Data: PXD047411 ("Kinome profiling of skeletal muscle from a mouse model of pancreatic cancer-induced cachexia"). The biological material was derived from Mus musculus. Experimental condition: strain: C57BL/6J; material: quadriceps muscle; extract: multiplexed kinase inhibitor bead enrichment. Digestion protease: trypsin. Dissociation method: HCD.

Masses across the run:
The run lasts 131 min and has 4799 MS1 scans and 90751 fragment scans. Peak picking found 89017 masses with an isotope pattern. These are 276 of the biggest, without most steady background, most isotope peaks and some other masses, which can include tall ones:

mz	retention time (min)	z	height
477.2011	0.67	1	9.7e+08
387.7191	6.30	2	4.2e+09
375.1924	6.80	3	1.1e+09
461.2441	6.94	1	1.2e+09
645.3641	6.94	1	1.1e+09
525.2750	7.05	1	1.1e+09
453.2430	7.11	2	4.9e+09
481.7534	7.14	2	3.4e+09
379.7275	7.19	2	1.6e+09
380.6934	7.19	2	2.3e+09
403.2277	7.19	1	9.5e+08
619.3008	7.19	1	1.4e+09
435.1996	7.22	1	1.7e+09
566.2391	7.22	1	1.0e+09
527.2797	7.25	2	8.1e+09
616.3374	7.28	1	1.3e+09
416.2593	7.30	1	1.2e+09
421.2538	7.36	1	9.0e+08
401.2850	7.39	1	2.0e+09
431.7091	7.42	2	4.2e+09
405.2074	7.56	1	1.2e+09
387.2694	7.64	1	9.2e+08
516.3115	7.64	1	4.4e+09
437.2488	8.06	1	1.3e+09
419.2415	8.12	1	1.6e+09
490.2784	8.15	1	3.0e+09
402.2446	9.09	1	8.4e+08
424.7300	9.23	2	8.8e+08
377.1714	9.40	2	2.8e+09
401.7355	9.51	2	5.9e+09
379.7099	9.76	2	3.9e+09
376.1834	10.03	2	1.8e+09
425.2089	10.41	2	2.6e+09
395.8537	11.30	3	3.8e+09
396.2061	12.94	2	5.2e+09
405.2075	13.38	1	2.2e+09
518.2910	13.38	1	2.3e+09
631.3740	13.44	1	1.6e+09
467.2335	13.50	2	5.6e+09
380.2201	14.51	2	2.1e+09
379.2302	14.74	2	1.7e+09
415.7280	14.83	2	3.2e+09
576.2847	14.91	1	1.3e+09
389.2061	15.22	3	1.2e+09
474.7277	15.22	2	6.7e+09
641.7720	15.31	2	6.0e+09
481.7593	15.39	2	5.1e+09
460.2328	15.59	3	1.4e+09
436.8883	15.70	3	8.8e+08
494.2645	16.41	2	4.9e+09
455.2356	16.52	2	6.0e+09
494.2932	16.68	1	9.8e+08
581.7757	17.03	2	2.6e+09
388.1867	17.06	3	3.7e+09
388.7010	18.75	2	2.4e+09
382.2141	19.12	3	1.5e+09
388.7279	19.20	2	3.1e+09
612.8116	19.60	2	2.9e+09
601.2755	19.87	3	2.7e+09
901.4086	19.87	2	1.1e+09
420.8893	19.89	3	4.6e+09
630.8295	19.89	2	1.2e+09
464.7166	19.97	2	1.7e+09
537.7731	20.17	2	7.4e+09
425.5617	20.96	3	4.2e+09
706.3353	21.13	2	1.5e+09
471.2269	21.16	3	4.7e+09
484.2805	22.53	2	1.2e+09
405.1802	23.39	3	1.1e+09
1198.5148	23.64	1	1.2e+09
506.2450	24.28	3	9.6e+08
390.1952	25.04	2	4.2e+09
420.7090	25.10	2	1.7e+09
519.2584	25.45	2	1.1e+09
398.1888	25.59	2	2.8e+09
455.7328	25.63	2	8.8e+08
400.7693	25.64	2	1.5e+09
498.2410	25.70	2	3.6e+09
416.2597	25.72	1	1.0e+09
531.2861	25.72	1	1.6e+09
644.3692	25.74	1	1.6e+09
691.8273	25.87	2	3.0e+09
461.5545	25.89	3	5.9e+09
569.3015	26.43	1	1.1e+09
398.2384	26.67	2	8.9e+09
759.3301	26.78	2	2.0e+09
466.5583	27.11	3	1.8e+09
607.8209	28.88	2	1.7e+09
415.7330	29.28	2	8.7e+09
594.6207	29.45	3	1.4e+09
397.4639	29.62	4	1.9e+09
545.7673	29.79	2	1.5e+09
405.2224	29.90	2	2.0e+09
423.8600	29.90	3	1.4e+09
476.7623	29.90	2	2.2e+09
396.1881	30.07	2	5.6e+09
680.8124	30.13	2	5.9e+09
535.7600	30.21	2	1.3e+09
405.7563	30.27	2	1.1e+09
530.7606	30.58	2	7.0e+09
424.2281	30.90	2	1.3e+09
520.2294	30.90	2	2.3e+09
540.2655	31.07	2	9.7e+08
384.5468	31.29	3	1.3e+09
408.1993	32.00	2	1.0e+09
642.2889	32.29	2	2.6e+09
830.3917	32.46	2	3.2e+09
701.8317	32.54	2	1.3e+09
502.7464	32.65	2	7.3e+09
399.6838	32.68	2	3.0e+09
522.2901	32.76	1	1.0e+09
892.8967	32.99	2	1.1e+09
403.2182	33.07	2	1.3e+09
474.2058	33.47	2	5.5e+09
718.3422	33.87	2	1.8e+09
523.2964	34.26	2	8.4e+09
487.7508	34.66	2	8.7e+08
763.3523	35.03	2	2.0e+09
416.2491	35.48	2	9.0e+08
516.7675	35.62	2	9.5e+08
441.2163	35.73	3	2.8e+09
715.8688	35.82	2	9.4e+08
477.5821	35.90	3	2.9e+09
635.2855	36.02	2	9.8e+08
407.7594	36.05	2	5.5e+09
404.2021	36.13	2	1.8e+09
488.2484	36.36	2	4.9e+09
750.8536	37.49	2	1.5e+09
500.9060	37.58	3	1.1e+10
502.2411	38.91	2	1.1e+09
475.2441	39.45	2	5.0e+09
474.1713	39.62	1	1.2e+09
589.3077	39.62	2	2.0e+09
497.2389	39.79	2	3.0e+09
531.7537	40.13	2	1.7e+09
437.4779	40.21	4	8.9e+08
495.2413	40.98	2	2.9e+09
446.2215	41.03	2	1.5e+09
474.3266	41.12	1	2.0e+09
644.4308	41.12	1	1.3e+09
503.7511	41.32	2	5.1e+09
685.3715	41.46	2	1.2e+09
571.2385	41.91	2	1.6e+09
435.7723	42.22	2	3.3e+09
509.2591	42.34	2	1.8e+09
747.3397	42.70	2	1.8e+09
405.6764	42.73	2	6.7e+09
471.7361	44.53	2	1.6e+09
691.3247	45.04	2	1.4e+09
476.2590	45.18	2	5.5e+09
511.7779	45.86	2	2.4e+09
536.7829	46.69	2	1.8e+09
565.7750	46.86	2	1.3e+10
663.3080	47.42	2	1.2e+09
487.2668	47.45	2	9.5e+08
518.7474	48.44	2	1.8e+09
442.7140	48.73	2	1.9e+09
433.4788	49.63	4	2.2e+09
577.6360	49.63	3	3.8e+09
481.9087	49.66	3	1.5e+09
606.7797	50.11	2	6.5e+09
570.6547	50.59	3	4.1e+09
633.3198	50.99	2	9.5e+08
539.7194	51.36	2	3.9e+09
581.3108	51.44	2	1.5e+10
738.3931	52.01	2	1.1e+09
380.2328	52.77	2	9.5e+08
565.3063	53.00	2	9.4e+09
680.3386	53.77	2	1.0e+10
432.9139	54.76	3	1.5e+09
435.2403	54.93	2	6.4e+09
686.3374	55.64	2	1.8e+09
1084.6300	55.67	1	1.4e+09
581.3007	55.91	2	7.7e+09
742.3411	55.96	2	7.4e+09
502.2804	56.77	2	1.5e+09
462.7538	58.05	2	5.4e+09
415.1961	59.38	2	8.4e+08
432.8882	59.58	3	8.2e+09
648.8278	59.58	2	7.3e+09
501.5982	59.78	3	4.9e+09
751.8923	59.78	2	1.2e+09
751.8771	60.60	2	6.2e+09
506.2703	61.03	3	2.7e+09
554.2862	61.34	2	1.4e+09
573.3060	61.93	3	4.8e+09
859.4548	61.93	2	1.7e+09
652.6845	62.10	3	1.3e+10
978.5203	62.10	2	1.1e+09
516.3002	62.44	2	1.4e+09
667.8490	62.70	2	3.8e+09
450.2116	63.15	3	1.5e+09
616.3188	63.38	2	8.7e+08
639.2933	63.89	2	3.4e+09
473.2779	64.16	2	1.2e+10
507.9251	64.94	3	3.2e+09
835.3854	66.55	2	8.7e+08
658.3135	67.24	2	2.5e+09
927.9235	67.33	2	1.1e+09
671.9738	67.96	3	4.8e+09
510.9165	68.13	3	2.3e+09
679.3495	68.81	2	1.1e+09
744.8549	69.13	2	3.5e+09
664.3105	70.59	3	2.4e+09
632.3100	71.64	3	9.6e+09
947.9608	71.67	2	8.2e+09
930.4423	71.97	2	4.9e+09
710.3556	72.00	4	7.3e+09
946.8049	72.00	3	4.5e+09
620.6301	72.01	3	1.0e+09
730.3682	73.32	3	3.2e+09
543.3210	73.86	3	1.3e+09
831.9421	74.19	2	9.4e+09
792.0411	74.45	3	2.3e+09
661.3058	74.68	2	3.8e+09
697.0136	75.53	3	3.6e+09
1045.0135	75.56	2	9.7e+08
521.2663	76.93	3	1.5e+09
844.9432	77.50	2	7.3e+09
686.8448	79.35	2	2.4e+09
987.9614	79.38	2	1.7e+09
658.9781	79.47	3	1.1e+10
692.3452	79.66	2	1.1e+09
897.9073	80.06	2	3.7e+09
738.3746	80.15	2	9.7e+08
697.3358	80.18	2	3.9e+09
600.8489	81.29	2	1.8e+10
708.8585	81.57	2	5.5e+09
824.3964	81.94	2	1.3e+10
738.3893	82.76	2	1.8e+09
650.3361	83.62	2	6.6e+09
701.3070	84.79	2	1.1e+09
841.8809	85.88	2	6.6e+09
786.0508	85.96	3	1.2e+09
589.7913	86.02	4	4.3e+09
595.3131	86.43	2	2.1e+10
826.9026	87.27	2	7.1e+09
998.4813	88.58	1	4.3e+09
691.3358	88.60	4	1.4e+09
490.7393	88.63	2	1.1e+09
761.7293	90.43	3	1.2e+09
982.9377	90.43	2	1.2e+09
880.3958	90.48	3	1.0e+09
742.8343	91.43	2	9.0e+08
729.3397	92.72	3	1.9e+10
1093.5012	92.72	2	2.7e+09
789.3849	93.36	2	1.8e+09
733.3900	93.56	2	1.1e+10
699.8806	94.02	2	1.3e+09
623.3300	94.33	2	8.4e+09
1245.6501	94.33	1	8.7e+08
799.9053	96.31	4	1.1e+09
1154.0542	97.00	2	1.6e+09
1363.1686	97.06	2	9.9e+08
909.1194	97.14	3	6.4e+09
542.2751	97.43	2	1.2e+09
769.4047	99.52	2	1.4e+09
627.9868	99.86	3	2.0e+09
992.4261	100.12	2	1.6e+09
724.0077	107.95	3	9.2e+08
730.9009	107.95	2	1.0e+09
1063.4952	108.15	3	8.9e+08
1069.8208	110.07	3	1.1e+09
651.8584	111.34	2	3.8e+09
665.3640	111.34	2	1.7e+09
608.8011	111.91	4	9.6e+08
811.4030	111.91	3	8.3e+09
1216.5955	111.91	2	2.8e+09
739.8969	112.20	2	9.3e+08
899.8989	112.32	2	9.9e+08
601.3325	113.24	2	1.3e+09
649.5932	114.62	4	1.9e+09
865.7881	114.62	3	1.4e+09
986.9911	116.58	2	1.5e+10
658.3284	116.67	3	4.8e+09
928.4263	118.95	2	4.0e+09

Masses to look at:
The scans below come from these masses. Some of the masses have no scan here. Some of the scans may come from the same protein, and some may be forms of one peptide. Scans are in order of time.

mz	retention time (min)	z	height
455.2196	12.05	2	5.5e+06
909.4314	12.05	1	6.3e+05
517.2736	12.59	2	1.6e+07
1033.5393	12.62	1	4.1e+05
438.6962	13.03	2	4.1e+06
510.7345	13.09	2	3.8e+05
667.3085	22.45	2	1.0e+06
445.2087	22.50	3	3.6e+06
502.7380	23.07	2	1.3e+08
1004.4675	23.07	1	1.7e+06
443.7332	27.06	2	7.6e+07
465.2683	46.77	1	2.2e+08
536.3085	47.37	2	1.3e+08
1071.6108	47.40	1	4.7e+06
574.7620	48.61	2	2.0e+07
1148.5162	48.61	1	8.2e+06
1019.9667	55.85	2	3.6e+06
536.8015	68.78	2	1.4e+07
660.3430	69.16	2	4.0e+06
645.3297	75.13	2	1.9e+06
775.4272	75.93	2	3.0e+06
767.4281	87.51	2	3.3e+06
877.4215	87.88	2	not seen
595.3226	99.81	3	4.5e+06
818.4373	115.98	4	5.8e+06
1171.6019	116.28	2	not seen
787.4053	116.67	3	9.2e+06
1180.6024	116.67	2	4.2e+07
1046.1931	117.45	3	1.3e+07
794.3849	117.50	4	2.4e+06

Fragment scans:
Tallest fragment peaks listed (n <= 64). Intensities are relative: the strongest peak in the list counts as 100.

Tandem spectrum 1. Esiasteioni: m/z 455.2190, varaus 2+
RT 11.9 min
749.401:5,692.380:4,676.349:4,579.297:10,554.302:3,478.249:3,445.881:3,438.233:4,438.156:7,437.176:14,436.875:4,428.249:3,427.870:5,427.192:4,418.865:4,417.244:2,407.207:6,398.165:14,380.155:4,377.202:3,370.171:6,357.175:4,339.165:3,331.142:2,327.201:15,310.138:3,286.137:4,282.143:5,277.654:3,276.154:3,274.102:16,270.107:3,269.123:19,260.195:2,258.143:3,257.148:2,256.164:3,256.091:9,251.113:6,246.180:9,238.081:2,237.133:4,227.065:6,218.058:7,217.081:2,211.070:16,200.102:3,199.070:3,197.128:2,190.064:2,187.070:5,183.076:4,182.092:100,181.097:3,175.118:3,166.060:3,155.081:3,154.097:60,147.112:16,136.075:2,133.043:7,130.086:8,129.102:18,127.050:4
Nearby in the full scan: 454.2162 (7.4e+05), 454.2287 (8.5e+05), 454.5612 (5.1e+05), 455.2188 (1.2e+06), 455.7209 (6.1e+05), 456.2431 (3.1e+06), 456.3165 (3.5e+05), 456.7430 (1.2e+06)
Likeliest peptide: C(cam)GITTTEK
Probability correct: 90%
Fragment ions: 147.112 y1; 276.154 y2; 377.202 y3; 478.249 y4; 579.297 y5; 692.380 y6; 749.401 y7; 218.058 b2; 331.142 b3; 129.102 y1-H2O; 130.086 y1-NH3; 258.143 y2-H2O; 133.043 a1; 190.064 a2

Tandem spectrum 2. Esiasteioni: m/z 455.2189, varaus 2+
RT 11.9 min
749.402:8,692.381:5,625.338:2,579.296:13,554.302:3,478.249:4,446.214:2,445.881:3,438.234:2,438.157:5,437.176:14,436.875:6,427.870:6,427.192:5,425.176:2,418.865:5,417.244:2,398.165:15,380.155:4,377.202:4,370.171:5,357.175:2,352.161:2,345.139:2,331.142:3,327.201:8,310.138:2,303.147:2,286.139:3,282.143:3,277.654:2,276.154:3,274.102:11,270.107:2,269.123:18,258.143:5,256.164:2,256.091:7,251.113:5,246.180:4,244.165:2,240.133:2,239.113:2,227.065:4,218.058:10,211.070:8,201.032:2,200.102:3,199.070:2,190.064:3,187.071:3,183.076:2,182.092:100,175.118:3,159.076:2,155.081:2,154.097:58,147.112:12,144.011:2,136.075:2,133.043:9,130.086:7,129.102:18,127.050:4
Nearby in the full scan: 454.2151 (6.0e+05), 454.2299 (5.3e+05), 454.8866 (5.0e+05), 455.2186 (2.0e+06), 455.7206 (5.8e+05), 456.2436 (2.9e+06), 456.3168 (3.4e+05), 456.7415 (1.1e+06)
Same precursor as scan 1 and at about the same time. The peaks in common include scan 1's b3, y1, y2, y3, y4, y5, y6 and y7.
Likeliest peptide: C(cam)GITTTEK
Probability correct: 99%
Fragment ions: 147.112 y1; 276.154 y2; 377.202 y3; 478.249 y4; 579.296 y5; 692.381 y6; 749.402 y7; 218.058 b2; 331.142 b3; 129.102 y1-H2O; 130.086 y1-NH3; 258.143 y2-H2O; 133.043 a1; 190.064 a2; 303.147 a3; 446.214 p-H2O++

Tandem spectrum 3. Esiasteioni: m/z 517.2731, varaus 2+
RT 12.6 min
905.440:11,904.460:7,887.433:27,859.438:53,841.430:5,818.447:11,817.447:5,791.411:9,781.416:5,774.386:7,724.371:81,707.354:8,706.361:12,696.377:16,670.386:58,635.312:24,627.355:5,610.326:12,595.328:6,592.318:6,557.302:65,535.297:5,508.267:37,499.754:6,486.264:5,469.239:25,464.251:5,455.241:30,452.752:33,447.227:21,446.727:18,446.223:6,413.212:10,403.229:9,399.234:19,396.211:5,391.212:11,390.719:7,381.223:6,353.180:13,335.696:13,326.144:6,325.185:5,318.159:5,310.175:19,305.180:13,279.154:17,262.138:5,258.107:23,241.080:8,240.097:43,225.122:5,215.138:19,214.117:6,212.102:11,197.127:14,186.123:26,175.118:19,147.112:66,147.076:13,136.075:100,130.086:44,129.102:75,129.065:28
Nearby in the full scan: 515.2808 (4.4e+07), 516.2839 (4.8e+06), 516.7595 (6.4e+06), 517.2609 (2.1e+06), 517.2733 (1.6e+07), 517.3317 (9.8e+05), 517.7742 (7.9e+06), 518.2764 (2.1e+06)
Likeliest peptide: EIRPGGNYK
Probability correct: 99%
Fragment ions: 147.112 y1; 310.175 y2; 635.312 y6; 318.159 y6++; 791.411 y7; 396.211 y7++; 452.752 y8++; 399.234 b3; 610.326 b6; 724.371 b7; 887.433 b8; 129.102 y1-H2O; 130.086 y1-NH3; 774.386 y7-NH3; 225.122 b2-H2O; 381.223 b3-H2O; 535.297 b5-H2O; 592.318 b6-H2O; 706.361 b7-H2O; 215.138 a2; 696.377 a7; 859.438 a8; 508.267 p-H2O++; 212.102 PGG internal; 326.144 PGGN internal; 136.075 immonium Y

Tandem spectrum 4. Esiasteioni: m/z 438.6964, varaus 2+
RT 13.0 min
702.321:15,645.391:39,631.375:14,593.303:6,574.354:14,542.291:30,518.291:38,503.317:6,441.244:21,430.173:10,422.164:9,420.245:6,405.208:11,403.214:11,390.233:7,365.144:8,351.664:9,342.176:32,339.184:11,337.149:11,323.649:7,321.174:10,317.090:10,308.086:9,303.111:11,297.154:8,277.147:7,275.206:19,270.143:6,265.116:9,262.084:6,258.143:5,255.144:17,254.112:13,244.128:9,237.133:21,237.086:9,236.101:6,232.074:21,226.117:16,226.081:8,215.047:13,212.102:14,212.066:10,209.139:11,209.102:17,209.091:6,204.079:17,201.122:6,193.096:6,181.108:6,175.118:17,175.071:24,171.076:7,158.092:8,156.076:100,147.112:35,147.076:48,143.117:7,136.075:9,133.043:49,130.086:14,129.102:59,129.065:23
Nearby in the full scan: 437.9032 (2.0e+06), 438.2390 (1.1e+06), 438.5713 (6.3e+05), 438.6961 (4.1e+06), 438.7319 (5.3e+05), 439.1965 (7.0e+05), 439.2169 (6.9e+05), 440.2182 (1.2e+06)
Likeliest peptide: SSC(cam)TVSVH
Probability correct: 99%
Fragment ions: 156.076 y1; 255.144 y2; 342.176 y3; 441.244 y4; 542.291 y5; 702.321 y6; 351.664 y6++; 175.071 b2; 237.133 y2-H2O; 317.090 b3-H2O; 147.076 a2; 133.043 immonium C(cam)

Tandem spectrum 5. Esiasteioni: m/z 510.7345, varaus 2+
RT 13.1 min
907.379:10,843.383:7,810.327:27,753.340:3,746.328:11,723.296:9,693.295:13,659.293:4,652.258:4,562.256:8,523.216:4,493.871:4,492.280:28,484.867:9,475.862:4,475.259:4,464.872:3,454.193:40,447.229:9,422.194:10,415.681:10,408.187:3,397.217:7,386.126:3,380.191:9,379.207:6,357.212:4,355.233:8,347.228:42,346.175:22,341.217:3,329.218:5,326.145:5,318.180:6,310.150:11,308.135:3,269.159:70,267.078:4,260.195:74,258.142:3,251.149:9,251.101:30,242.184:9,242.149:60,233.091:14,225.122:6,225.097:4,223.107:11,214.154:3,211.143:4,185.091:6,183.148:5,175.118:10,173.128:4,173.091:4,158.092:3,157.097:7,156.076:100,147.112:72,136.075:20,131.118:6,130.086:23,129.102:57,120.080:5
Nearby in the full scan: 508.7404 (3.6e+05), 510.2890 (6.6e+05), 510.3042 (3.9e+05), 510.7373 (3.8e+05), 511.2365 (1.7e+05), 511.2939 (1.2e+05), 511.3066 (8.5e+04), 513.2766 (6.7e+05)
Likeliest peptide: IPSAEM(ox)NDK
Probability correct: 99%
Fragment ions: 147.112 y1; 523.216 y4; 652.258 y5; 723.296 y6; 810.327 y7; 907.379 y8; 454.193 y8++; 211.143 b2; 129.102 y1-H2O; 130.086 y1-NH3; 659.293 y6-CH4SO; 746.328 y7-CH4SO; 843.383 y8-CH4SO; 422.194 y8-CH4SO++; 183.148 a2

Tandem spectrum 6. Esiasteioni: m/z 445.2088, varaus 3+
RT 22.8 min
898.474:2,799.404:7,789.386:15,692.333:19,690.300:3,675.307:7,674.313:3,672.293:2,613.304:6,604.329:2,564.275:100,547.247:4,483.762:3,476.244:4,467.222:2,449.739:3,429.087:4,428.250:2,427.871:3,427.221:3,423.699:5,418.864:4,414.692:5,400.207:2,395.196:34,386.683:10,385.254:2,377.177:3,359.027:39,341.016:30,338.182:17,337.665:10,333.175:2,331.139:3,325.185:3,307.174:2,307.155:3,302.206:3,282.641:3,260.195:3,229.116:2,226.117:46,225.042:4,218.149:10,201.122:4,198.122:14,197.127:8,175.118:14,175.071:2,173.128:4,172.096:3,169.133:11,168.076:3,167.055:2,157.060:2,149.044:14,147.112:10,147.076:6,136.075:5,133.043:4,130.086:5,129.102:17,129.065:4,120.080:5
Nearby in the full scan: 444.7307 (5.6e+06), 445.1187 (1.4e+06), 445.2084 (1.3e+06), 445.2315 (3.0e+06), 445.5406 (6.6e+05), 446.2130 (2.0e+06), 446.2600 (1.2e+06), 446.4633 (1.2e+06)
Compared with scan 4, this peptide measures about 457.23 Da heavier. Recurring here: that scan's b2. Moved by the same mass: that scan's y1 to 613.304 (y5 here), y3 to 799.404 (y7 here), y4 to 898.474 (y8 here).
Likeliest peptide: SSC(cam)TVSVHVSDR
Probability correct: 90%
Fragment ions: 175.118 y1; 377.177 y3; 476.244 y4; 613.304 y5; 307.155 y5++; 799.404 y7; 400.207 y7++; 898.474 y8; 449.739 y8++; 175.071 b2; 157.060 b2-H2O; 147.076 a2; 133.043 immonium C(cam)

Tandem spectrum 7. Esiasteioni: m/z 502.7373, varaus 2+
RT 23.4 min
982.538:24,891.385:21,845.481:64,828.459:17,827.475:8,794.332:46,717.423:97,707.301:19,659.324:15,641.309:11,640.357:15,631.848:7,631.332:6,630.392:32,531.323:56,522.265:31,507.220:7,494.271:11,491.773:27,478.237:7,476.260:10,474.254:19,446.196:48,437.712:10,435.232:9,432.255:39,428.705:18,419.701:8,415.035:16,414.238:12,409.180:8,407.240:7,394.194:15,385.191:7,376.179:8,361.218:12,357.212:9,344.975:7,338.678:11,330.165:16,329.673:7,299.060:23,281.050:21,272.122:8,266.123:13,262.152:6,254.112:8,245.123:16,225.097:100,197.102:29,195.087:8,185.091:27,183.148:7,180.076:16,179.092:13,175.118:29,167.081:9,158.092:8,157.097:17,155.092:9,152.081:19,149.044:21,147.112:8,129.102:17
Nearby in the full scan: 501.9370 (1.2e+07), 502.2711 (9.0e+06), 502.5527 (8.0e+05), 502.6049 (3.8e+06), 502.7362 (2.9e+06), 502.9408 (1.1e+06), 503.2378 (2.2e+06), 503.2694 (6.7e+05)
Relative to scan 5, the neutral mass is about 15.99 Da lighter. Shared peaks include scan 5's y1. Moved by the same mass, divided by the ion's charge: that scan's y4 to 507.220, y6 to 707.301, y7 to 794.332, y8 to 891.385, y8++ to 446.196.
Likeliest peptide: IPSAEMNDK
Probability correct: 90%
Fragment ions: 147.112 y1; 376.179 y3; 507.220 y4; 254.112 y4++; 707.301 y6; 794.332 y7; 891.385 y8; 446.196 y8++; 129.102 y1-H2O; 183.148 a2
Further peaks fit a co-eluting peptide: HSPSIHQSVVAVSR [z=3] - 175.118 y1; 225.097 b2; 262.152 y2; 361.218 y3; 409.180 b4; 432.255 y4; 522.265 b5; 531.323 y5; 630.392 y6; 659.324 b6; 717.423 y7; 845.481 y8; 982.538 y9

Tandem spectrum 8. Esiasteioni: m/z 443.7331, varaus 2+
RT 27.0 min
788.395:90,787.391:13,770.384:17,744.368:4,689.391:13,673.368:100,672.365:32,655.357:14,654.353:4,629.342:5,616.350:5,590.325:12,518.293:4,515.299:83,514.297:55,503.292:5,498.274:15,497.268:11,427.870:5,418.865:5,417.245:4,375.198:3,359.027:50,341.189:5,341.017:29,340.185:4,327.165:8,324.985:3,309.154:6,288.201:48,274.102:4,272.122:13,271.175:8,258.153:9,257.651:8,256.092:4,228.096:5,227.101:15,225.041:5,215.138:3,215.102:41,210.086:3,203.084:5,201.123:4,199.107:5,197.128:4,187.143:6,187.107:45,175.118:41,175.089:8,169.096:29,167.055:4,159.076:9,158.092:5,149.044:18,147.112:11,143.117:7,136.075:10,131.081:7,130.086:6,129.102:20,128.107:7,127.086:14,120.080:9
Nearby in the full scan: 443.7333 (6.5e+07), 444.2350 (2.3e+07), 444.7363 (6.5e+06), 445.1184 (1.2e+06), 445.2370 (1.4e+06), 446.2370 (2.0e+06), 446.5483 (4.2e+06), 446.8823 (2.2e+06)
Likeliest peptide: VDGTPEIR
Probability correct: 99%
Fragment ions: 175.118 y1; 288.201 y2; 417.245 y3; 514.297 y4; 257.651 y4++; 672.365 y6; 787.391 y7; 215.102 b2; 272.122 b3; 158.092 y1-NH3; 271.175 y2-NH3; 497.268 y4-NH3; 654.353 y6-H2O; 187.107 a2; 256.092 DGT-H2O internal; 274.102 DGT internal; 340.185 PEI internal

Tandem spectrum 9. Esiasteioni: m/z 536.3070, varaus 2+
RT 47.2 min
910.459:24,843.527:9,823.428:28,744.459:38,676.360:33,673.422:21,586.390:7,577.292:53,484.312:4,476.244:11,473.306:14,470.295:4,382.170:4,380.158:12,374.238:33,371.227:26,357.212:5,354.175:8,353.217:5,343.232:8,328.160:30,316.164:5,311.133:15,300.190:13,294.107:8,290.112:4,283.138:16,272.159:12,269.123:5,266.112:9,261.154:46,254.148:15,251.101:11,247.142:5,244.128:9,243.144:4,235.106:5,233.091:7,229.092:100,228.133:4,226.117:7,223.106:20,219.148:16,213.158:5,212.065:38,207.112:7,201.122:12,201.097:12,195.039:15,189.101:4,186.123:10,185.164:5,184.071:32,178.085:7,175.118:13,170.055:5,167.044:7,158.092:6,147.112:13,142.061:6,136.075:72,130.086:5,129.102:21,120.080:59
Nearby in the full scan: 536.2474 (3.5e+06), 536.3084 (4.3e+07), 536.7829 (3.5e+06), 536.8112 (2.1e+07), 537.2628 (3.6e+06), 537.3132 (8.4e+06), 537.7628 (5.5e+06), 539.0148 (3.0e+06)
Likeliest peptide: NNVASLVINK
Probability correct: 99%
Fragment ions: 147.112 y1; 261.154 y2; 374.238 y3; 473.306 y4; 586.390 y5; 673.422 y6; 744.459 y7; 843.527 y8; 229.092 b2; 328.160 b3; 129.102 y1-H2O; 130.086 y1-NH3; 243.144 y2-H2O; 244.128 y2-NH3; 357.212 y3-NH3; 212.065 b2-NH3; 311.133 b3-NH3; 382.170 b4-NH3; 201.097 a2; 254.148 ASL-H2O internal; 272.159 ASL internal; 300.190 SLV internal; 371.227 VASL internal
Further peaks fit a co-eluting peptide: YSFVTTAER [z=2] - 175.118 y1; 251.101 b2; 476.244 y4; 577.292 y5; 676.360 y6; 823.428 y7; 910.459 y8

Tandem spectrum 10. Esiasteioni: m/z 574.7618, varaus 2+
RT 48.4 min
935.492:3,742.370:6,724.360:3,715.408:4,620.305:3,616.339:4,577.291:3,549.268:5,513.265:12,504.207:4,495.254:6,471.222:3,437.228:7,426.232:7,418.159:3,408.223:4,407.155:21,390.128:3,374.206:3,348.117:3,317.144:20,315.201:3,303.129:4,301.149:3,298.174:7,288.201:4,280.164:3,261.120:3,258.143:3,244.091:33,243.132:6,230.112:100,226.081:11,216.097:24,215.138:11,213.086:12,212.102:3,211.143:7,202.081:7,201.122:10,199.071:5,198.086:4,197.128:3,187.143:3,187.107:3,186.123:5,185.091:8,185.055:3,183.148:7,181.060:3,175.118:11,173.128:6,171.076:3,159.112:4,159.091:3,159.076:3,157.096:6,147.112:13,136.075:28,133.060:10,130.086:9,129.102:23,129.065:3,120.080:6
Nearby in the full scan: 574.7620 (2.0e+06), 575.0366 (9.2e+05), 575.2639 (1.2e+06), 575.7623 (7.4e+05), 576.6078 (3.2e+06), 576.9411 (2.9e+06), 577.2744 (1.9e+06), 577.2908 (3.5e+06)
Likeliest peptide: NEYPLSQSPN
Probability correct: 99%
Fragment ions: 133.060 y1; 230.112 y2; 317.144 y3; 742.370 y7; 244.091 b2; 407.155 b3; 504.207 b4; 212.102 y2-H2O; 213.086 y2-NH3; 724.360 y7-H2O; 226.081 b2-H2O; 390.128 b3-NH3; 216.097 a2; 157.096 SP-CO internal; 173.128 LS-CO internal; 183.148 PL-CO internal; 185.091 SP internal; 201.122 LS internal; 211.143 PL internal; 261.120 YP internal; 280.164 PLS-H2O internal; 298.174 PLS internal; 303.129 SQS internal; 374.206 YPL internal; 426.232 PLSQ internal; 513.265 PLSQS internal; 136.075 immonium Y

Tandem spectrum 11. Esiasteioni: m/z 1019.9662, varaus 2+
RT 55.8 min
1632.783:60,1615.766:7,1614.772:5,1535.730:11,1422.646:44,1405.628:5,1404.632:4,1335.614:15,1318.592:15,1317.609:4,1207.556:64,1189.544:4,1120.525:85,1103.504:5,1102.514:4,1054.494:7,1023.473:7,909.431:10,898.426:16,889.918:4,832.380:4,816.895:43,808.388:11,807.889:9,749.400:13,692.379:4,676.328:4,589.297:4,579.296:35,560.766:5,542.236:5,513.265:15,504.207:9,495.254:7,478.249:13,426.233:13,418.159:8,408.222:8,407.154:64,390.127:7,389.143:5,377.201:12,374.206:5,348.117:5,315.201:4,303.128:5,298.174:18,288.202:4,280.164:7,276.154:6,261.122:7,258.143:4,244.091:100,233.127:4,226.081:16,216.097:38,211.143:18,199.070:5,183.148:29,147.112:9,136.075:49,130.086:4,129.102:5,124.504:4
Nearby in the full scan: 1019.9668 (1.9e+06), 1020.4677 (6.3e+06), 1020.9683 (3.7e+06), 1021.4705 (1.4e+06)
Relative to scan 10, the neutral mass is about 890.41 Da heavier. The peaks in common include scan 10's b2, b3 and b4. Shifted by that mass: that scan's y1 to 1023.473 (y9 here), y2 to 1120.525 (y10 here), y3 to 1207.556 (y11 here), y7 to 1632.783 (y15 here).
Likeliest peptide: NEYPLSQSPNC(cam)GITTTEK
Probability correct: 99%
Fragment ions: 147.112 y1; 276.154 y2; 377.201 y3; 478.249 y4; 579.296 y5; 692.379 y6; 749.400 y7; 909.431 y8; 1023.473 y9; 1120.525 y10; 560.766 y10++; 1207.556 y11; 1335.614 y12; 1422.646 y13; 1535.730 y14; 1632.783 y15; 816.895 y15++; 898.426 y16++; 244.091 b2; 407.154 b3; 504.207 b4; 832.380 b7; 129.102 y1-H2O; 130.086 y1-NH3; 258.143 y2-H2O; 1102.514 y10-H2O; 1103.504 y10-NH3; 1189.544 y11-H2O; 1317.609 y12-H2O; 1318.592 y12-NH3; 1404.632 y13-H2O; 1405.628 y13-NH3; 1614.772 y15-H2O; 1615.766 y15-NH3; 807.889 y15-H2O++; 808.388 y15-NH3++; 889.918 y16-NH3++; 226.081 b2-H2O; 389.143 b3-H2O; 390.127 b3-NH3; 216.097 a2; 183.148 PL-CO internal; 211.143 PL internal; 233.127 YP-CO internal; 261.122 YP internal; 280.164 PLS-H2O internal; 298.174 PLS internal; 303.128 SQS internal; 374.206 YPL internal; 426.233 PLSQ internal; 513.265 PLSQS internal; 542.236 PNC(cam)GI internal; 136.075 immonium Y

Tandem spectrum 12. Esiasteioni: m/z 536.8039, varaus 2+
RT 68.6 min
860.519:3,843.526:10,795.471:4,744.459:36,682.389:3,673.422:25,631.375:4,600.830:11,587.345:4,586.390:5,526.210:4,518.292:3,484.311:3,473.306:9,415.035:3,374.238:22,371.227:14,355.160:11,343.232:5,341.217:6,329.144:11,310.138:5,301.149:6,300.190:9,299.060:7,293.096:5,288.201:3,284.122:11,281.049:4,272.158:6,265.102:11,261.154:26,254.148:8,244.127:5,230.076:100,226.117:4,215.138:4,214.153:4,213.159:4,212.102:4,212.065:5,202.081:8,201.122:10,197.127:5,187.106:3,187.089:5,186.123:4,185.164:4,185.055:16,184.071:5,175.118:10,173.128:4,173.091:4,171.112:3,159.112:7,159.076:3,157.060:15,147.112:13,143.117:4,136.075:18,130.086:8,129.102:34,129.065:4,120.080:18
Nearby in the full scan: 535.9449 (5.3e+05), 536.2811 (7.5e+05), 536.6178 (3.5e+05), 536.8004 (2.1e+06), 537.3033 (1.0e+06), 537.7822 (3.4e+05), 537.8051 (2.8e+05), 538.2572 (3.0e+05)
Relative to scan 9, the neutral mass is about 0.99 Da heavier. The peaks in common include that scan's y1, y2, y3, y4, y5, y6, y7 and y8.
Likeliest peptide: N(deam)NVASLVINK
Probability correct: 55%
Close rivals: NN(deam)VASLVINK (prob. 40%)
The doubt is over which residue is modified.
Fragment ions (top candidate): 147.112 y1; 261.154 y2; 374.238 y3; 473.306 y4; 586.390 y5; 673.422 y6; 744.459 y7; 843.526 y8; 230.076 b2; 329.144 b3; 129.102 y1-H2O; 130.086 y1-NH3; 244.127 y2-NH3; 212.065 b2-H2O; 202.081 a2; 301.149 a3; 143.117 VA-CO internal; 159.076 AS internal; 171.112 VA internal; 173.128 SL-CO internal; 185.164 LV-CO internal; 201.122 SL internal; 213.159 LV internal; 254.148 ASL-H2O internal; 272.158 ASL internal; 300.190 SLV internal; 371.227 VASL internal

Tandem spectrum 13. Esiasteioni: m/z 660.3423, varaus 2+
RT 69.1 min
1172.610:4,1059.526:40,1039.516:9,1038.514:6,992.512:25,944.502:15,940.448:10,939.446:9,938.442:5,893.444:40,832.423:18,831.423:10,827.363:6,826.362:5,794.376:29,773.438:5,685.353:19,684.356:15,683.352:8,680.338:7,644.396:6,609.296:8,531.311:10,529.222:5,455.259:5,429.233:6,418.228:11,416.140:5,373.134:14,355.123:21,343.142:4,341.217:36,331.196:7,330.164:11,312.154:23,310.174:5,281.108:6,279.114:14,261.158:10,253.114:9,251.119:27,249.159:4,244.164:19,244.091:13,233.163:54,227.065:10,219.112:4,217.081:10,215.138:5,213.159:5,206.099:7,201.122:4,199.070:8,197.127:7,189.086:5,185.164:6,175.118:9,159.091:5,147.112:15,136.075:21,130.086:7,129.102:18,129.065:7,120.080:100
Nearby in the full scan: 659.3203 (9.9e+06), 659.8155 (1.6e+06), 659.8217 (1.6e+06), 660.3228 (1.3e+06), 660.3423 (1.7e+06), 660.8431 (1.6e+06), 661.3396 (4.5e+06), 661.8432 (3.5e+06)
Likeliest peptide: FLDGNEIISSPK
Probability correct: 99%
Fragment ions: 147.112 y1; 244.164 y2; 331.196 y3; 418.228 y4; 531.311 y5; 644.396 y6; 773.438 y7; 944.502 y9; 1059.526 y10; 1172.610 y11; 261.158 b2; 129.102 y1-H2O; 130.086 y1-NH3; 233.163 a2; 416.140 DGNE internal; 120.080 immonium F

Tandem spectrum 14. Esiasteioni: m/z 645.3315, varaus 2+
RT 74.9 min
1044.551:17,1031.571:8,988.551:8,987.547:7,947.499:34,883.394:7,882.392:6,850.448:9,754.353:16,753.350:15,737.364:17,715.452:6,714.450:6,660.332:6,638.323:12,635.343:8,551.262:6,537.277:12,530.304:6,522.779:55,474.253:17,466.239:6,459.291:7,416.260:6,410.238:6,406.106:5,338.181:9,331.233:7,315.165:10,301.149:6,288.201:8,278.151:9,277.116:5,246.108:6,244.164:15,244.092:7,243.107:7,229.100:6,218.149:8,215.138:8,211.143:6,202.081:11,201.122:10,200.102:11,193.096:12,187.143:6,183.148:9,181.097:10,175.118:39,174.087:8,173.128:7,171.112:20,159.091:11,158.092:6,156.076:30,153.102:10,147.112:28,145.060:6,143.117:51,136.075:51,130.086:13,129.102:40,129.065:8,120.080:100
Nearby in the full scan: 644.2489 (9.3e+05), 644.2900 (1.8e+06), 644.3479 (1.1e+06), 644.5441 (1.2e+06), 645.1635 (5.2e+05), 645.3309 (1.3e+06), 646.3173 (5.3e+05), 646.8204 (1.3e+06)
Likeliest peptide: SGTPPISVSWMK
Probability correct: 99%
Fragment ions: 147.112 y1; 278.151 y2; 551.262 y4; 737.364 y6; 850.448 y7; 947.499 y8; 474.253 y8++; 1044.551 y9; 522.779 y9++; 145.060 b2; 246.108 b3; 129.102 y1-H2O; 130.086 y1-NH3; 159.091 immonium W

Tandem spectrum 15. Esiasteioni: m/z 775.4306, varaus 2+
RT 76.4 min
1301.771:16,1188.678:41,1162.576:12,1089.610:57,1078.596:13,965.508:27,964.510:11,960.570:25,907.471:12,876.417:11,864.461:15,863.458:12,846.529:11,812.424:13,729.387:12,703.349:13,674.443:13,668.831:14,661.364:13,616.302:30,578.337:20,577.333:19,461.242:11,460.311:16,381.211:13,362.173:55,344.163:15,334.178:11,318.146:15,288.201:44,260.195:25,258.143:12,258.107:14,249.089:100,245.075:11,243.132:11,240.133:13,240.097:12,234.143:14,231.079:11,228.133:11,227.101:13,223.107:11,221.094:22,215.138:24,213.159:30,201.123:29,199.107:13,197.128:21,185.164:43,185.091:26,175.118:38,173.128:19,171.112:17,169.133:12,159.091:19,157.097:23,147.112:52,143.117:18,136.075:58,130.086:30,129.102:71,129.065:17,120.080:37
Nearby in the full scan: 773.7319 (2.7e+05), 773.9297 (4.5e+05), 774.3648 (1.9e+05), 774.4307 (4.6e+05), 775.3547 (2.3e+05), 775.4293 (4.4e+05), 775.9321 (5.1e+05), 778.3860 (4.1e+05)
Likeliest peptide: M(ox)TLVENTATLTVLK
Probability correct: 99%
Fragment ions: 147.112 y1; 260.195 y2; 460.311 y4; 674.443 y6; 846.529 y8; 960.570 y9; 1089.610 y10; 1188.678 y11; 1301.771 y12; 249.089 b2; 362.173 b3; 461.242 b4; 876.417 b8; 129.102 y1-H2O; 130.086 y1-NH3; 185.091 b2-CH4SO; 231.079 b2-H2O; 344.163 b3-H2O; 221.094 a2; 334.178 a3
Further peaks fit a co-eluting peptide: VLEQLTGQTPVFSK [z=2] - 213.159 b2; 234.143 y2; 381.211 y3; 577.333 y5; 863.458 y8; 964.510 y9

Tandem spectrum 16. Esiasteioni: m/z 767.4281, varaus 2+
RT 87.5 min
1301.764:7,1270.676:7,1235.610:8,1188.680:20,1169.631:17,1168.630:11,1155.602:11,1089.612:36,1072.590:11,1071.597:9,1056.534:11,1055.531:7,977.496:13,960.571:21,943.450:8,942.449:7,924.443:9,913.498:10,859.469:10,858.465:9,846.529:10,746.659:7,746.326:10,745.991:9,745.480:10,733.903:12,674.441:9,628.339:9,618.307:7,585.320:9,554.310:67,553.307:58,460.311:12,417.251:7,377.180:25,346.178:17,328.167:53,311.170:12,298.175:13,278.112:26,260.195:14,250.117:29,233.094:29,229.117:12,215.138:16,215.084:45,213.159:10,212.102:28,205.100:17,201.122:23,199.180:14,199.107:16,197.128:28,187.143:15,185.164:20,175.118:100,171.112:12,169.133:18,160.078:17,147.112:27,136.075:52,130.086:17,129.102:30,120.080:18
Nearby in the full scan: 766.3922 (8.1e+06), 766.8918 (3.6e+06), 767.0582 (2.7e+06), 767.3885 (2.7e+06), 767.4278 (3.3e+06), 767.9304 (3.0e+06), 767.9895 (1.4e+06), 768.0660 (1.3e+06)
Compared with scan 15, the neutral mass is about 16.01 Da lighter. Shared peaks include scan 15's y2, y4, y6, y8, y9, y10, y11 and y12. Shifted by that mass: that scan's b3 to 346.178.
Likeliest peptide: MTLVENTATLTVLK
Probability correct: 99%
Fragment ions: 147.112 y1; 260.195 y2; 460.311 y4; 674.441 y6; 745.480 y7; 846.529 y8; 960.571 y9; 1089.612 y10; 1188.680 y11; 1301.764 y12; 233.094 b2; 346.178 b3; 129.102 y1-H2O; 130.086 y1-NH3; 1071.597 y10-H2O; 1072.590 y10-NH3; 215.084 b2-H2O; 328.167 b3-H2O; 943.450 b9-H2O; 1056.534 b10-H2O; 205.100 a2

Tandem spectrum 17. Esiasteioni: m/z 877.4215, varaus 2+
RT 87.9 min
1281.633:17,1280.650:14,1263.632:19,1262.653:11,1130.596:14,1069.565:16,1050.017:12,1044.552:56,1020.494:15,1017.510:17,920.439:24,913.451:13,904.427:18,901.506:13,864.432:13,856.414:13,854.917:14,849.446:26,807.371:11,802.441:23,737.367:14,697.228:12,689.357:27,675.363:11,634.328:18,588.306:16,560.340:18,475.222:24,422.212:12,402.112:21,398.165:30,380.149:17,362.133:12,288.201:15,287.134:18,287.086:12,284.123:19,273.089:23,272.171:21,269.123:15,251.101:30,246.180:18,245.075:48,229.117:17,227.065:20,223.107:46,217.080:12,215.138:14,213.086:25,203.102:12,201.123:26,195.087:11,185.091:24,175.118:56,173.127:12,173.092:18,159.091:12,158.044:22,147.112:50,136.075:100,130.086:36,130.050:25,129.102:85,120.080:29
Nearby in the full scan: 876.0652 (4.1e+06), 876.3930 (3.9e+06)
Likeliest peptide: EATYSGTPPISVSWMK
Probability correct: 45%
Close rivals: other (prob. 55%)
Fragment ions: 147.112 y1; 737.367 y6; 1044.552 y9; 129.102 y1-H2O; 130.086 y1-NH3; 284.123 b3-H2O; 173.092 a2; 136.075 immonium Y; 159.091 immonium W

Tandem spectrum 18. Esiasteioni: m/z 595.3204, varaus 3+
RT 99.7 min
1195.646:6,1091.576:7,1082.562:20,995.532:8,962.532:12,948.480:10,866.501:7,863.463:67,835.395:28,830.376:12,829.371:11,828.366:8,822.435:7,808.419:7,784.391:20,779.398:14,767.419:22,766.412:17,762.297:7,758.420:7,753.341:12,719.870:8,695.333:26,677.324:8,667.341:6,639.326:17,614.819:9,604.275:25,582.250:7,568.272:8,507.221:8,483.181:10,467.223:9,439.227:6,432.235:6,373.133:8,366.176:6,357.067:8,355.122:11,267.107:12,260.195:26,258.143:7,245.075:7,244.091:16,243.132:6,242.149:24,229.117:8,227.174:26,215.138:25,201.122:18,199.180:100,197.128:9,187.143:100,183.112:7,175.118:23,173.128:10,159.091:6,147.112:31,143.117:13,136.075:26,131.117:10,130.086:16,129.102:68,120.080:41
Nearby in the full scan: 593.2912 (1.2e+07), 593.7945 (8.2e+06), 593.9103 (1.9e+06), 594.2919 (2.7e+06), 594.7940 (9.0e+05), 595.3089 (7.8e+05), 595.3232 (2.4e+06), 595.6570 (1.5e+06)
Likeliest peptide: LILSEHEVPPFFDLK
Probability correct: 99%
Fragment ions: 147.112 y1; 260.195 y2; 766.412 y6; 863.463 y7; 432.235 y7++; 962.532 y8; 1091.576 y9; 614.819 y10++; 779.398 y13++; 227.174 b2; 822.435 b7; 129.102 y1-H2O; 130.086 y1-NH3; 199.180 a2; 366.176 HEV internal; 467.223 LSEH internal; 483.181 SEHE internal; 507.221 PFFD internal; 604.275 PPFFD internal; 120.080 immonium F

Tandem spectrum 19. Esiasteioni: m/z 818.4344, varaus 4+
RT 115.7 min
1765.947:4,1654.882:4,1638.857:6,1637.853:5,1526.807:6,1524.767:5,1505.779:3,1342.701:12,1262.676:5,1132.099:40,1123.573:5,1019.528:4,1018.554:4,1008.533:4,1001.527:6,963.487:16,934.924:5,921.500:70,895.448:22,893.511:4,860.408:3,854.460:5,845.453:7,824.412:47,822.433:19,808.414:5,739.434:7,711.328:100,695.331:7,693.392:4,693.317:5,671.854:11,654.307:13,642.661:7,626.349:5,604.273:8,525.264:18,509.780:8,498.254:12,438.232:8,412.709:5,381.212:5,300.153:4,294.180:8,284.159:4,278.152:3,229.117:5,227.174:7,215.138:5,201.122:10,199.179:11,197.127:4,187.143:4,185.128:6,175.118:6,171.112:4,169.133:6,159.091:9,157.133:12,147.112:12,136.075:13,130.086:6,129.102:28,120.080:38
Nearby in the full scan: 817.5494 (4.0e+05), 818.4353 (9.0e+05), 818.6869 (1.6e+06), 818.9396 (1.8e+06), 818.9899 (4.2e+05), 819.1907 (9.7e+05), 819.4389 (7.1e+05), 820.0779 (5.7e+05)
Relative to scan 18, this peptide measures about 1486.77 Da heavier. Recurring here: that scan's b2, b7 and y1.
Likeliest peptide: LILSEHEVPPFFDLKPVSVDLALGESGSFK
Probability correct: 99%
Fragment ions: 147.112 y1; 294.180 y2; 381.212 y3; 438.232 y4; 525.264 y5; 654.307 y6; 711.328 y7; 824.412 y8; 412.709 y8++; 895.448 y9; 1008.533 y10; 1505.779 y15; 227.174 b2; 693.392 b6; 822.433 b7; 921.500 b8; 1018.554 b9; 509.780 b9++; 1262.676 b11; 1524.767 b13; 1637.853 b14; 1765.947 b15; 1132.099 b20++; 129.102 y1-H2O; 130.086 y1-NH3; 693.317 y7-H2O; 199.179 a2; 893.511 a8; 157.133 LA-CO internal; 169.133 VP-CO internal; 171.112 LG internal; 185.128 LA internal; 197.127 VP internal; 201.122 LS internal; 229.117 EV internal; 284.159 PVS internal; 300.153 DLA internal; 498.254 PVSVD internal; 604.273 PPFFD internal; 120.080 immonium F; 1638.857 b14 13C

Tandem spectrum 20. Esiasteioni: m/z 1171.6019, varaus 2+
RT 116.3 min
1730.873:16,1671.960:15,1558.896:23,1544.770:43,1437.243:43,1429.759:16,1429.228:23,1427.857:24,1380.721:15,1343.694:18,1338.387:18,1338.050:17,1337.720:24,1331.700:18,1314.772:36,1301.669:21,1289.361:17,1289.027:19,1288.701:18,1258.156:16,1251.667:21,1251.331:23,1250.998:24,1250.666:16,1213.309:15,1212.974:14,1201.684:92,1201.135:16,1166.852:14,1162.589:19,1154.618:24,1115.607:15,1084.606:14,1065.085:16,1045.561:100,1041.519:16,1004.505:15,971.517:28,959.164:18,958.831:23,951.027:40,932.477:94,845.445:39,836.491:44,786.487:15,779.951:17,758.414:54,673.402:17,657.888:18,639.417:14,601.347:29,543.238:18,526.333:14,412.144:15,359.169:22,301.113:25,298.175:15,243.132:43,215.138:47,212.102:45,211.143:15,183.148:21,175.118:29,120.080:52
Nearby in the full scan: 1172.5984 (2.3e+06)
Likeliest peptide: not identified

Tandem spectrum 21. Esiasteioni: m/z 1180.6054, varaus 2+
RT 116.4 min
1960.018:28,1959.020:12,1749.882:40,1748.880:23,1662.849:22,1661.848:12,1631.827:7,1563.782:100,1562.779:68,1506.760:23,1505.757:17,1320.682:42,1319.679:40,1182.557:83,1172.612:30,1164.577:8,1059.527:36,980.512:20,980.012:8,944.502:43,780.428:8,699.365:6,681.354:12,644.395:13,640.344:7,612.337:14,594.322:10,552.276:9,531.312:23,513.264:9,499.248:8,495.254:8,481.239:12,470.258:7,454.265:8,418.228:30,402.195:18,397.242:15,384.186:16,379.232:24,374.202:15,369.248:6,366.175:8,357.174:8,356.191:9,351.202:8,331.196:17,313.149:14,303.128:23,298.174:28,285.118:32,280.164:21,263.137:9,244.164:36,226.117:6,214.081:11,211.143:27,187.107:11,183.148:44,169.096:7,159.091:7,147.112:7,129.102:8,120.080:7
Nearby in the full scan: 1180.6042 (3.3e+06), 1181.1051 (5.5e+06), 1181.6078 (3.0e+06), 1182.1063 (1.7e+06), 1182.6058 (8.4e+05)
Against scan 13, this peptide measures about 1040.53 Da heavier. Shared peaks include scan 13's y2, y3, y4, y5, y6, y9, y10 and y11.
Likeliest peptide: VSGSAPISVGWFLDGNEIISSPK
Probability correct: 99%
Fragment ions: 147.112 y1; 244.164 y2; 331.196 y3; 418.228 y4; 531.312 y5; 644.395 y6; 944.502 y9; 1059.527 y10; 1172.612 y11; 1319.679 y12; 1505.757 y13; 1562.779 y14; 1661.848 y15; 1748.880 y16; 1959.020 y18; 980.012 y18++; 187.107 b2; 402.195 b5; 499.248 b6; 612.337 b7; 699.365 b8; 129.102 y1-H2O; 169.096 b2-H2O; 226.117 b3-H2O; 313.149 b4-H2O; 384.186 b5-H2O; 481.239 b6-H2O; 594.322 b7-H2O; 681.354 b8-H2O; 780.428 b9-H2O; 374.202 a5; 183.148 PI-CO internal; 211.143 PI internal; 280.164 PIS-H2O internal; 298.174 PIS internal; 303.128 SGSA internal; 357.174 NEI internal; 397.242 PISV internal; 454.265 PISVG internal; 470.258 NEII internal; 640.344 PISVGW internal; 120.080 immonium F; 159.091 immonium W; 1320.682 y12 13C; 1506.760 y13 13C; 1563.782 y14 13C; 1662.849 y15 13C; 1749.882 y16 13C

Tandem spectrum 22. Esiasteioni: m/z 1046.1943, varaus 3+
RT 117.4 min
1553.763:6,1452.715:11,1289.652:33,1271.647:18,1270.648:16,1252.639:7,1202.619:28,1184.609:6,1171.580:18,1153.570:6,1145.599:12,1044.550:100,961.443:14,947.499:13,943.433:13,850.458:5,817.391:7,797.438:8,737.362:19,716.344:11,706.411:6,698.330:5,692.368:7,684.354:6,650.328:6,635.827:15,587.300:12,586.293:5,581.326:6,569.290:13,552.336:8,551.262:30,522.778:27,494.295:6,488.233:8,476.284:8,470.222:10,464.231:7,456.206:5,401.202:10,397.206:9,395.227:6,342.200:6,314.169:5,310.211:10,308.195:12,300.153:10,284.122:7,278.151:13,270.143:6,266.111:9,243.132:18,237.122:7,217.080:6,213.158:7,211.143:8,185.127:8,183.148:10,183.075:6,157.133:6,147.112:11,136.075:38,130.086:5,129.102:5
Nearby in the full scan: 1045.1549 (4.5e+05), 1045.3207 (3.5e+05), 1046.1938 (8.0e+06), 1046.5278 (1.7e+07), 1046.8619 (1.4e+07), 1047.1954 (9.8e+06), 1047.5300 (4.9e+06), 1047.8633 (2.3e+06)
Against scan 14, this peptide measures about 1846.91 Da heavier. Shared peaks include scan 14's y1, y2, y4, y6, y8, y9 and y9++.
Likeliest peptide: LADTSVETGSPIVLEATYSGTPPISVSWMK
Probability correct: 99%
Fragment ions: 147.112 y1; 278.151 y2; 464.231 y3; 551.262 y4; 650.328 y5; 737.362 y6; 947.499 y8; 1044.550 y9; 522.778 y9++; 1145.599 y10; 1202.619 y11; 1289.652 y12; 1452.715 y13; 1553.763 y14; 185.127 b2; 300.153 b3; 401.202 b4; 488.233 b5; 587.300 b6; 716.344 b7; 817.391 b8; 961.443 b10; 1171.580 b12; 1270.648 b13; 129.102 y1-H2O; 130.086 y1-NH3; 1184.609 y11-H2O; 1271.647 y12-H2O; 470.222 b5-H2O; 569.290 b6-H2O; 698.330 b7-H2O; 943.433 b10-H2O; 1153.570 b12-H2O; 1252.639 b13-H2O; 157.133 a2; 183.148 PI-CO internal; 211.143 PI internal; 213.158 IV internal; 217.080 DT internal; 243.132 LE internal; 308.195 PPI internal; 310.211 PIV internal; 314.169 LEA internal; 342.200 VLE internal; 395.227 PPIS internal; 494.295 PPISV internal; 552.336 PIVLE internal; 581.326 PPISVS internal; 136.075 immonium Y

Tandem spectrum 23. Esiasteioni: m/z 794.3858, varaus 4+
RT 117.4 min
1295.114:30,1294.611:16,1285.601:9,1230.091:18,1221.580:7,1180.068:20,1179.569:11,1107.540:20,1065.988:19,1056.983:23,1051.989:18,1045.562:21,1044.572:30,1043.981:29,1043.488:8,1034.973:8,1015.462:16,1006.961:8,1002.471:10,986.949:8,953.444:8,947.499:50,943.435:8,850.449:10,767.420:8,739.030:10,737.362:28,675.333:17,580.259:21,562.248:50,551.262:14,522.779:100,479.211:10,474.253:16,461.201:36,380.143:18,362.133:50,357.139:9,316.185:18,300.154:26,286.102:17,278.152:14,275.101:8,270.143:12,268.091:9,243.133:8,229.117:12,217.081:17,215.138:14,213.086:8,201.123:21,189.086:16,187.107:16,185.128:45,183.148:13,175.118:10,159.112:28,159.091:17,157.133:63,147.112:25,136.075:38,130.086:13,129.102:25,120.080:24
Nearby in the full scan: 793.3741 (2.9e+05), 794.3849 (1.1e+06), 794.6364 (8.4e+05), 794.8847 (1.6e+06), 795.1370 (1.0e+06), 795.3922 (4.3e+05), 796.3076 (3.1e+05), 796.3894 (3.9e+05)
Likeliest peptide: LADTSVETGSPIVLEATYSGTPPISVSWMK + a potassium ion in place of a proton (+37.956 Da) (site open)
Probability correct: 40%
Close rivals: other (prob. 60%)
Fragment ions: 147.112 y1; 278.152 y2; 551.262 y4; 737.362 y6; 850.449 y7; 947.499 y8; 474.253 y8++; 522.779 y9++; 1002.471 y18++; 1107.540 y20++; 1179.569 y22++; 1230.091 y23++; 1294.611 y24++; 185.128 b2; 300.154 b3; 129.102 y1-H2O; 130.086 y1-NH3; 1221.580 y23-NH3++; 1285.601 y24-H2O++; 943.435 b10-H2O; 157.133 a2; 159.112 SV-CO internal; 187.107 SV internal; 189.086 TS internal; 201.123 IS internal; 217.081 DT internal; 229.117 VE internal; 136.075 immonium Y; 159.091 immonium W; 1180.068 y22++ 13C; 1295.114 y24++ 13C

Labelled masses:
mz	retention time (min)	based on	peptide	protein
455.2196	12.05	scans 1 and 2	C(cam)GITTTEK	Ttn
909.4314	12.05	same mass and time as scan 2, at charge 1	C(cam)GITTTEK	Ttn
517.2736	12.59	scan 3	EIRPGGNYK	Ttn
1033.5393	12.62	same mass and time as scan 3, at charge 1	EIRPGGNYK	Ttn
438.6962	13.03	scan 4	SSC(cam)TVSVH	Ttn
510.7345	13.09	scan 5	IPSAEM(ox)NDK	Ttn
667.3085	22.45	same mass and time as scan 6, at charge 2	SSC(cam)TVSVHVSDR	Ttn
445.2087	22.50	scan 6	SSC(cam)TVSVHVSDR	Ttn
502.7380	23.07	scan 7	IPSAEMNDK	Ttn
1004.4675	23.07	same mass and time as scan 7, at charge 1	IPSAEMNDK	Ttn
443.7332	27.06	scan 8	VDGTPEIR	Ttn
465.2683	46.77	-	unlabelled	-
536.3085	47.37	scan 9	NNVASLVINK	Ttn
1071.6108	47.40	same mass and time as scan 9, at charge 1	NNVASLVINK	Ttn
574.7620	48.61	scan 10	NEYPLSQSPN	Ttn
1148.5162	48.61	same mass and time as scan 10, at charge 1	NEYPLSQSPN	Ttn
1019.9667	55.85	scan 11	NEYPLSQSPNC(cam)GITTTEK	Ttn
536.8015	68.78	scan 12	N(deam)NVASLVINK (site uncertain)	Ttn
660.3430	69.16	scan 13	FLDGNEIISSPK	Ttn
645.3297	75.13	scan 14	SGTPPISVSWMK	Ttn
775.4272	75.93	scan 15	M(ox)TLVENTATLTVLK	Ttn
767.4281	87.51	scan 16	MTLVENTATLTVLK	Ttn
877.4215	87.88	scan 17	EATYSGTPPISVSWMK (only a guess)	Ttn, if the peptide is right
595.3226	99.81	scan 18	LILSEHEVPPFFDLK	Ttn
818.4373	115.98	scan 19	LILSEHEVPPFFDLKPVSVDLALGESGSFK	Ttn
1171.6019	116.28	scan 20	unlabelled	-
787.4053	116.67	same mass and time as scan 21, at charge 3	VSGSAPISVGWFLDGNEIISSPK	Ttn
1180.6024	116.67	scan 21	VSGSAPISVGWFLDGNEIISSPK	Ttn
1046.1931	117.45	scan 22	LADTSVETGSPIVLEATYSGTPPISVSWMK	Ttn
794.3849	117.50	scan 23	LADTSVETGSPIVLEATYSGTPPISVSWMK plus a potassium ion in place of a proton (+37.956 Da), site not determined (only a guess)	Ttn, if the peptide is right

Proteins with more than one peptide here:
- Scans 1, 2, 3, 4, 5, 6, 7, 8, 9, 10, 11, 12, 13, 14, 15, 16, 18, 19, 21 and 22: 16 peptides of Titin (Ttn, A2ASS6). These scans cover residues 7592-7600, 7614-7625, 7652-7674, 7821-7868, 7931-7938, 7960-7969, 8091-8120 and 8139-8161 of its 35213 residues. Scans 17 and 23 may belong here too.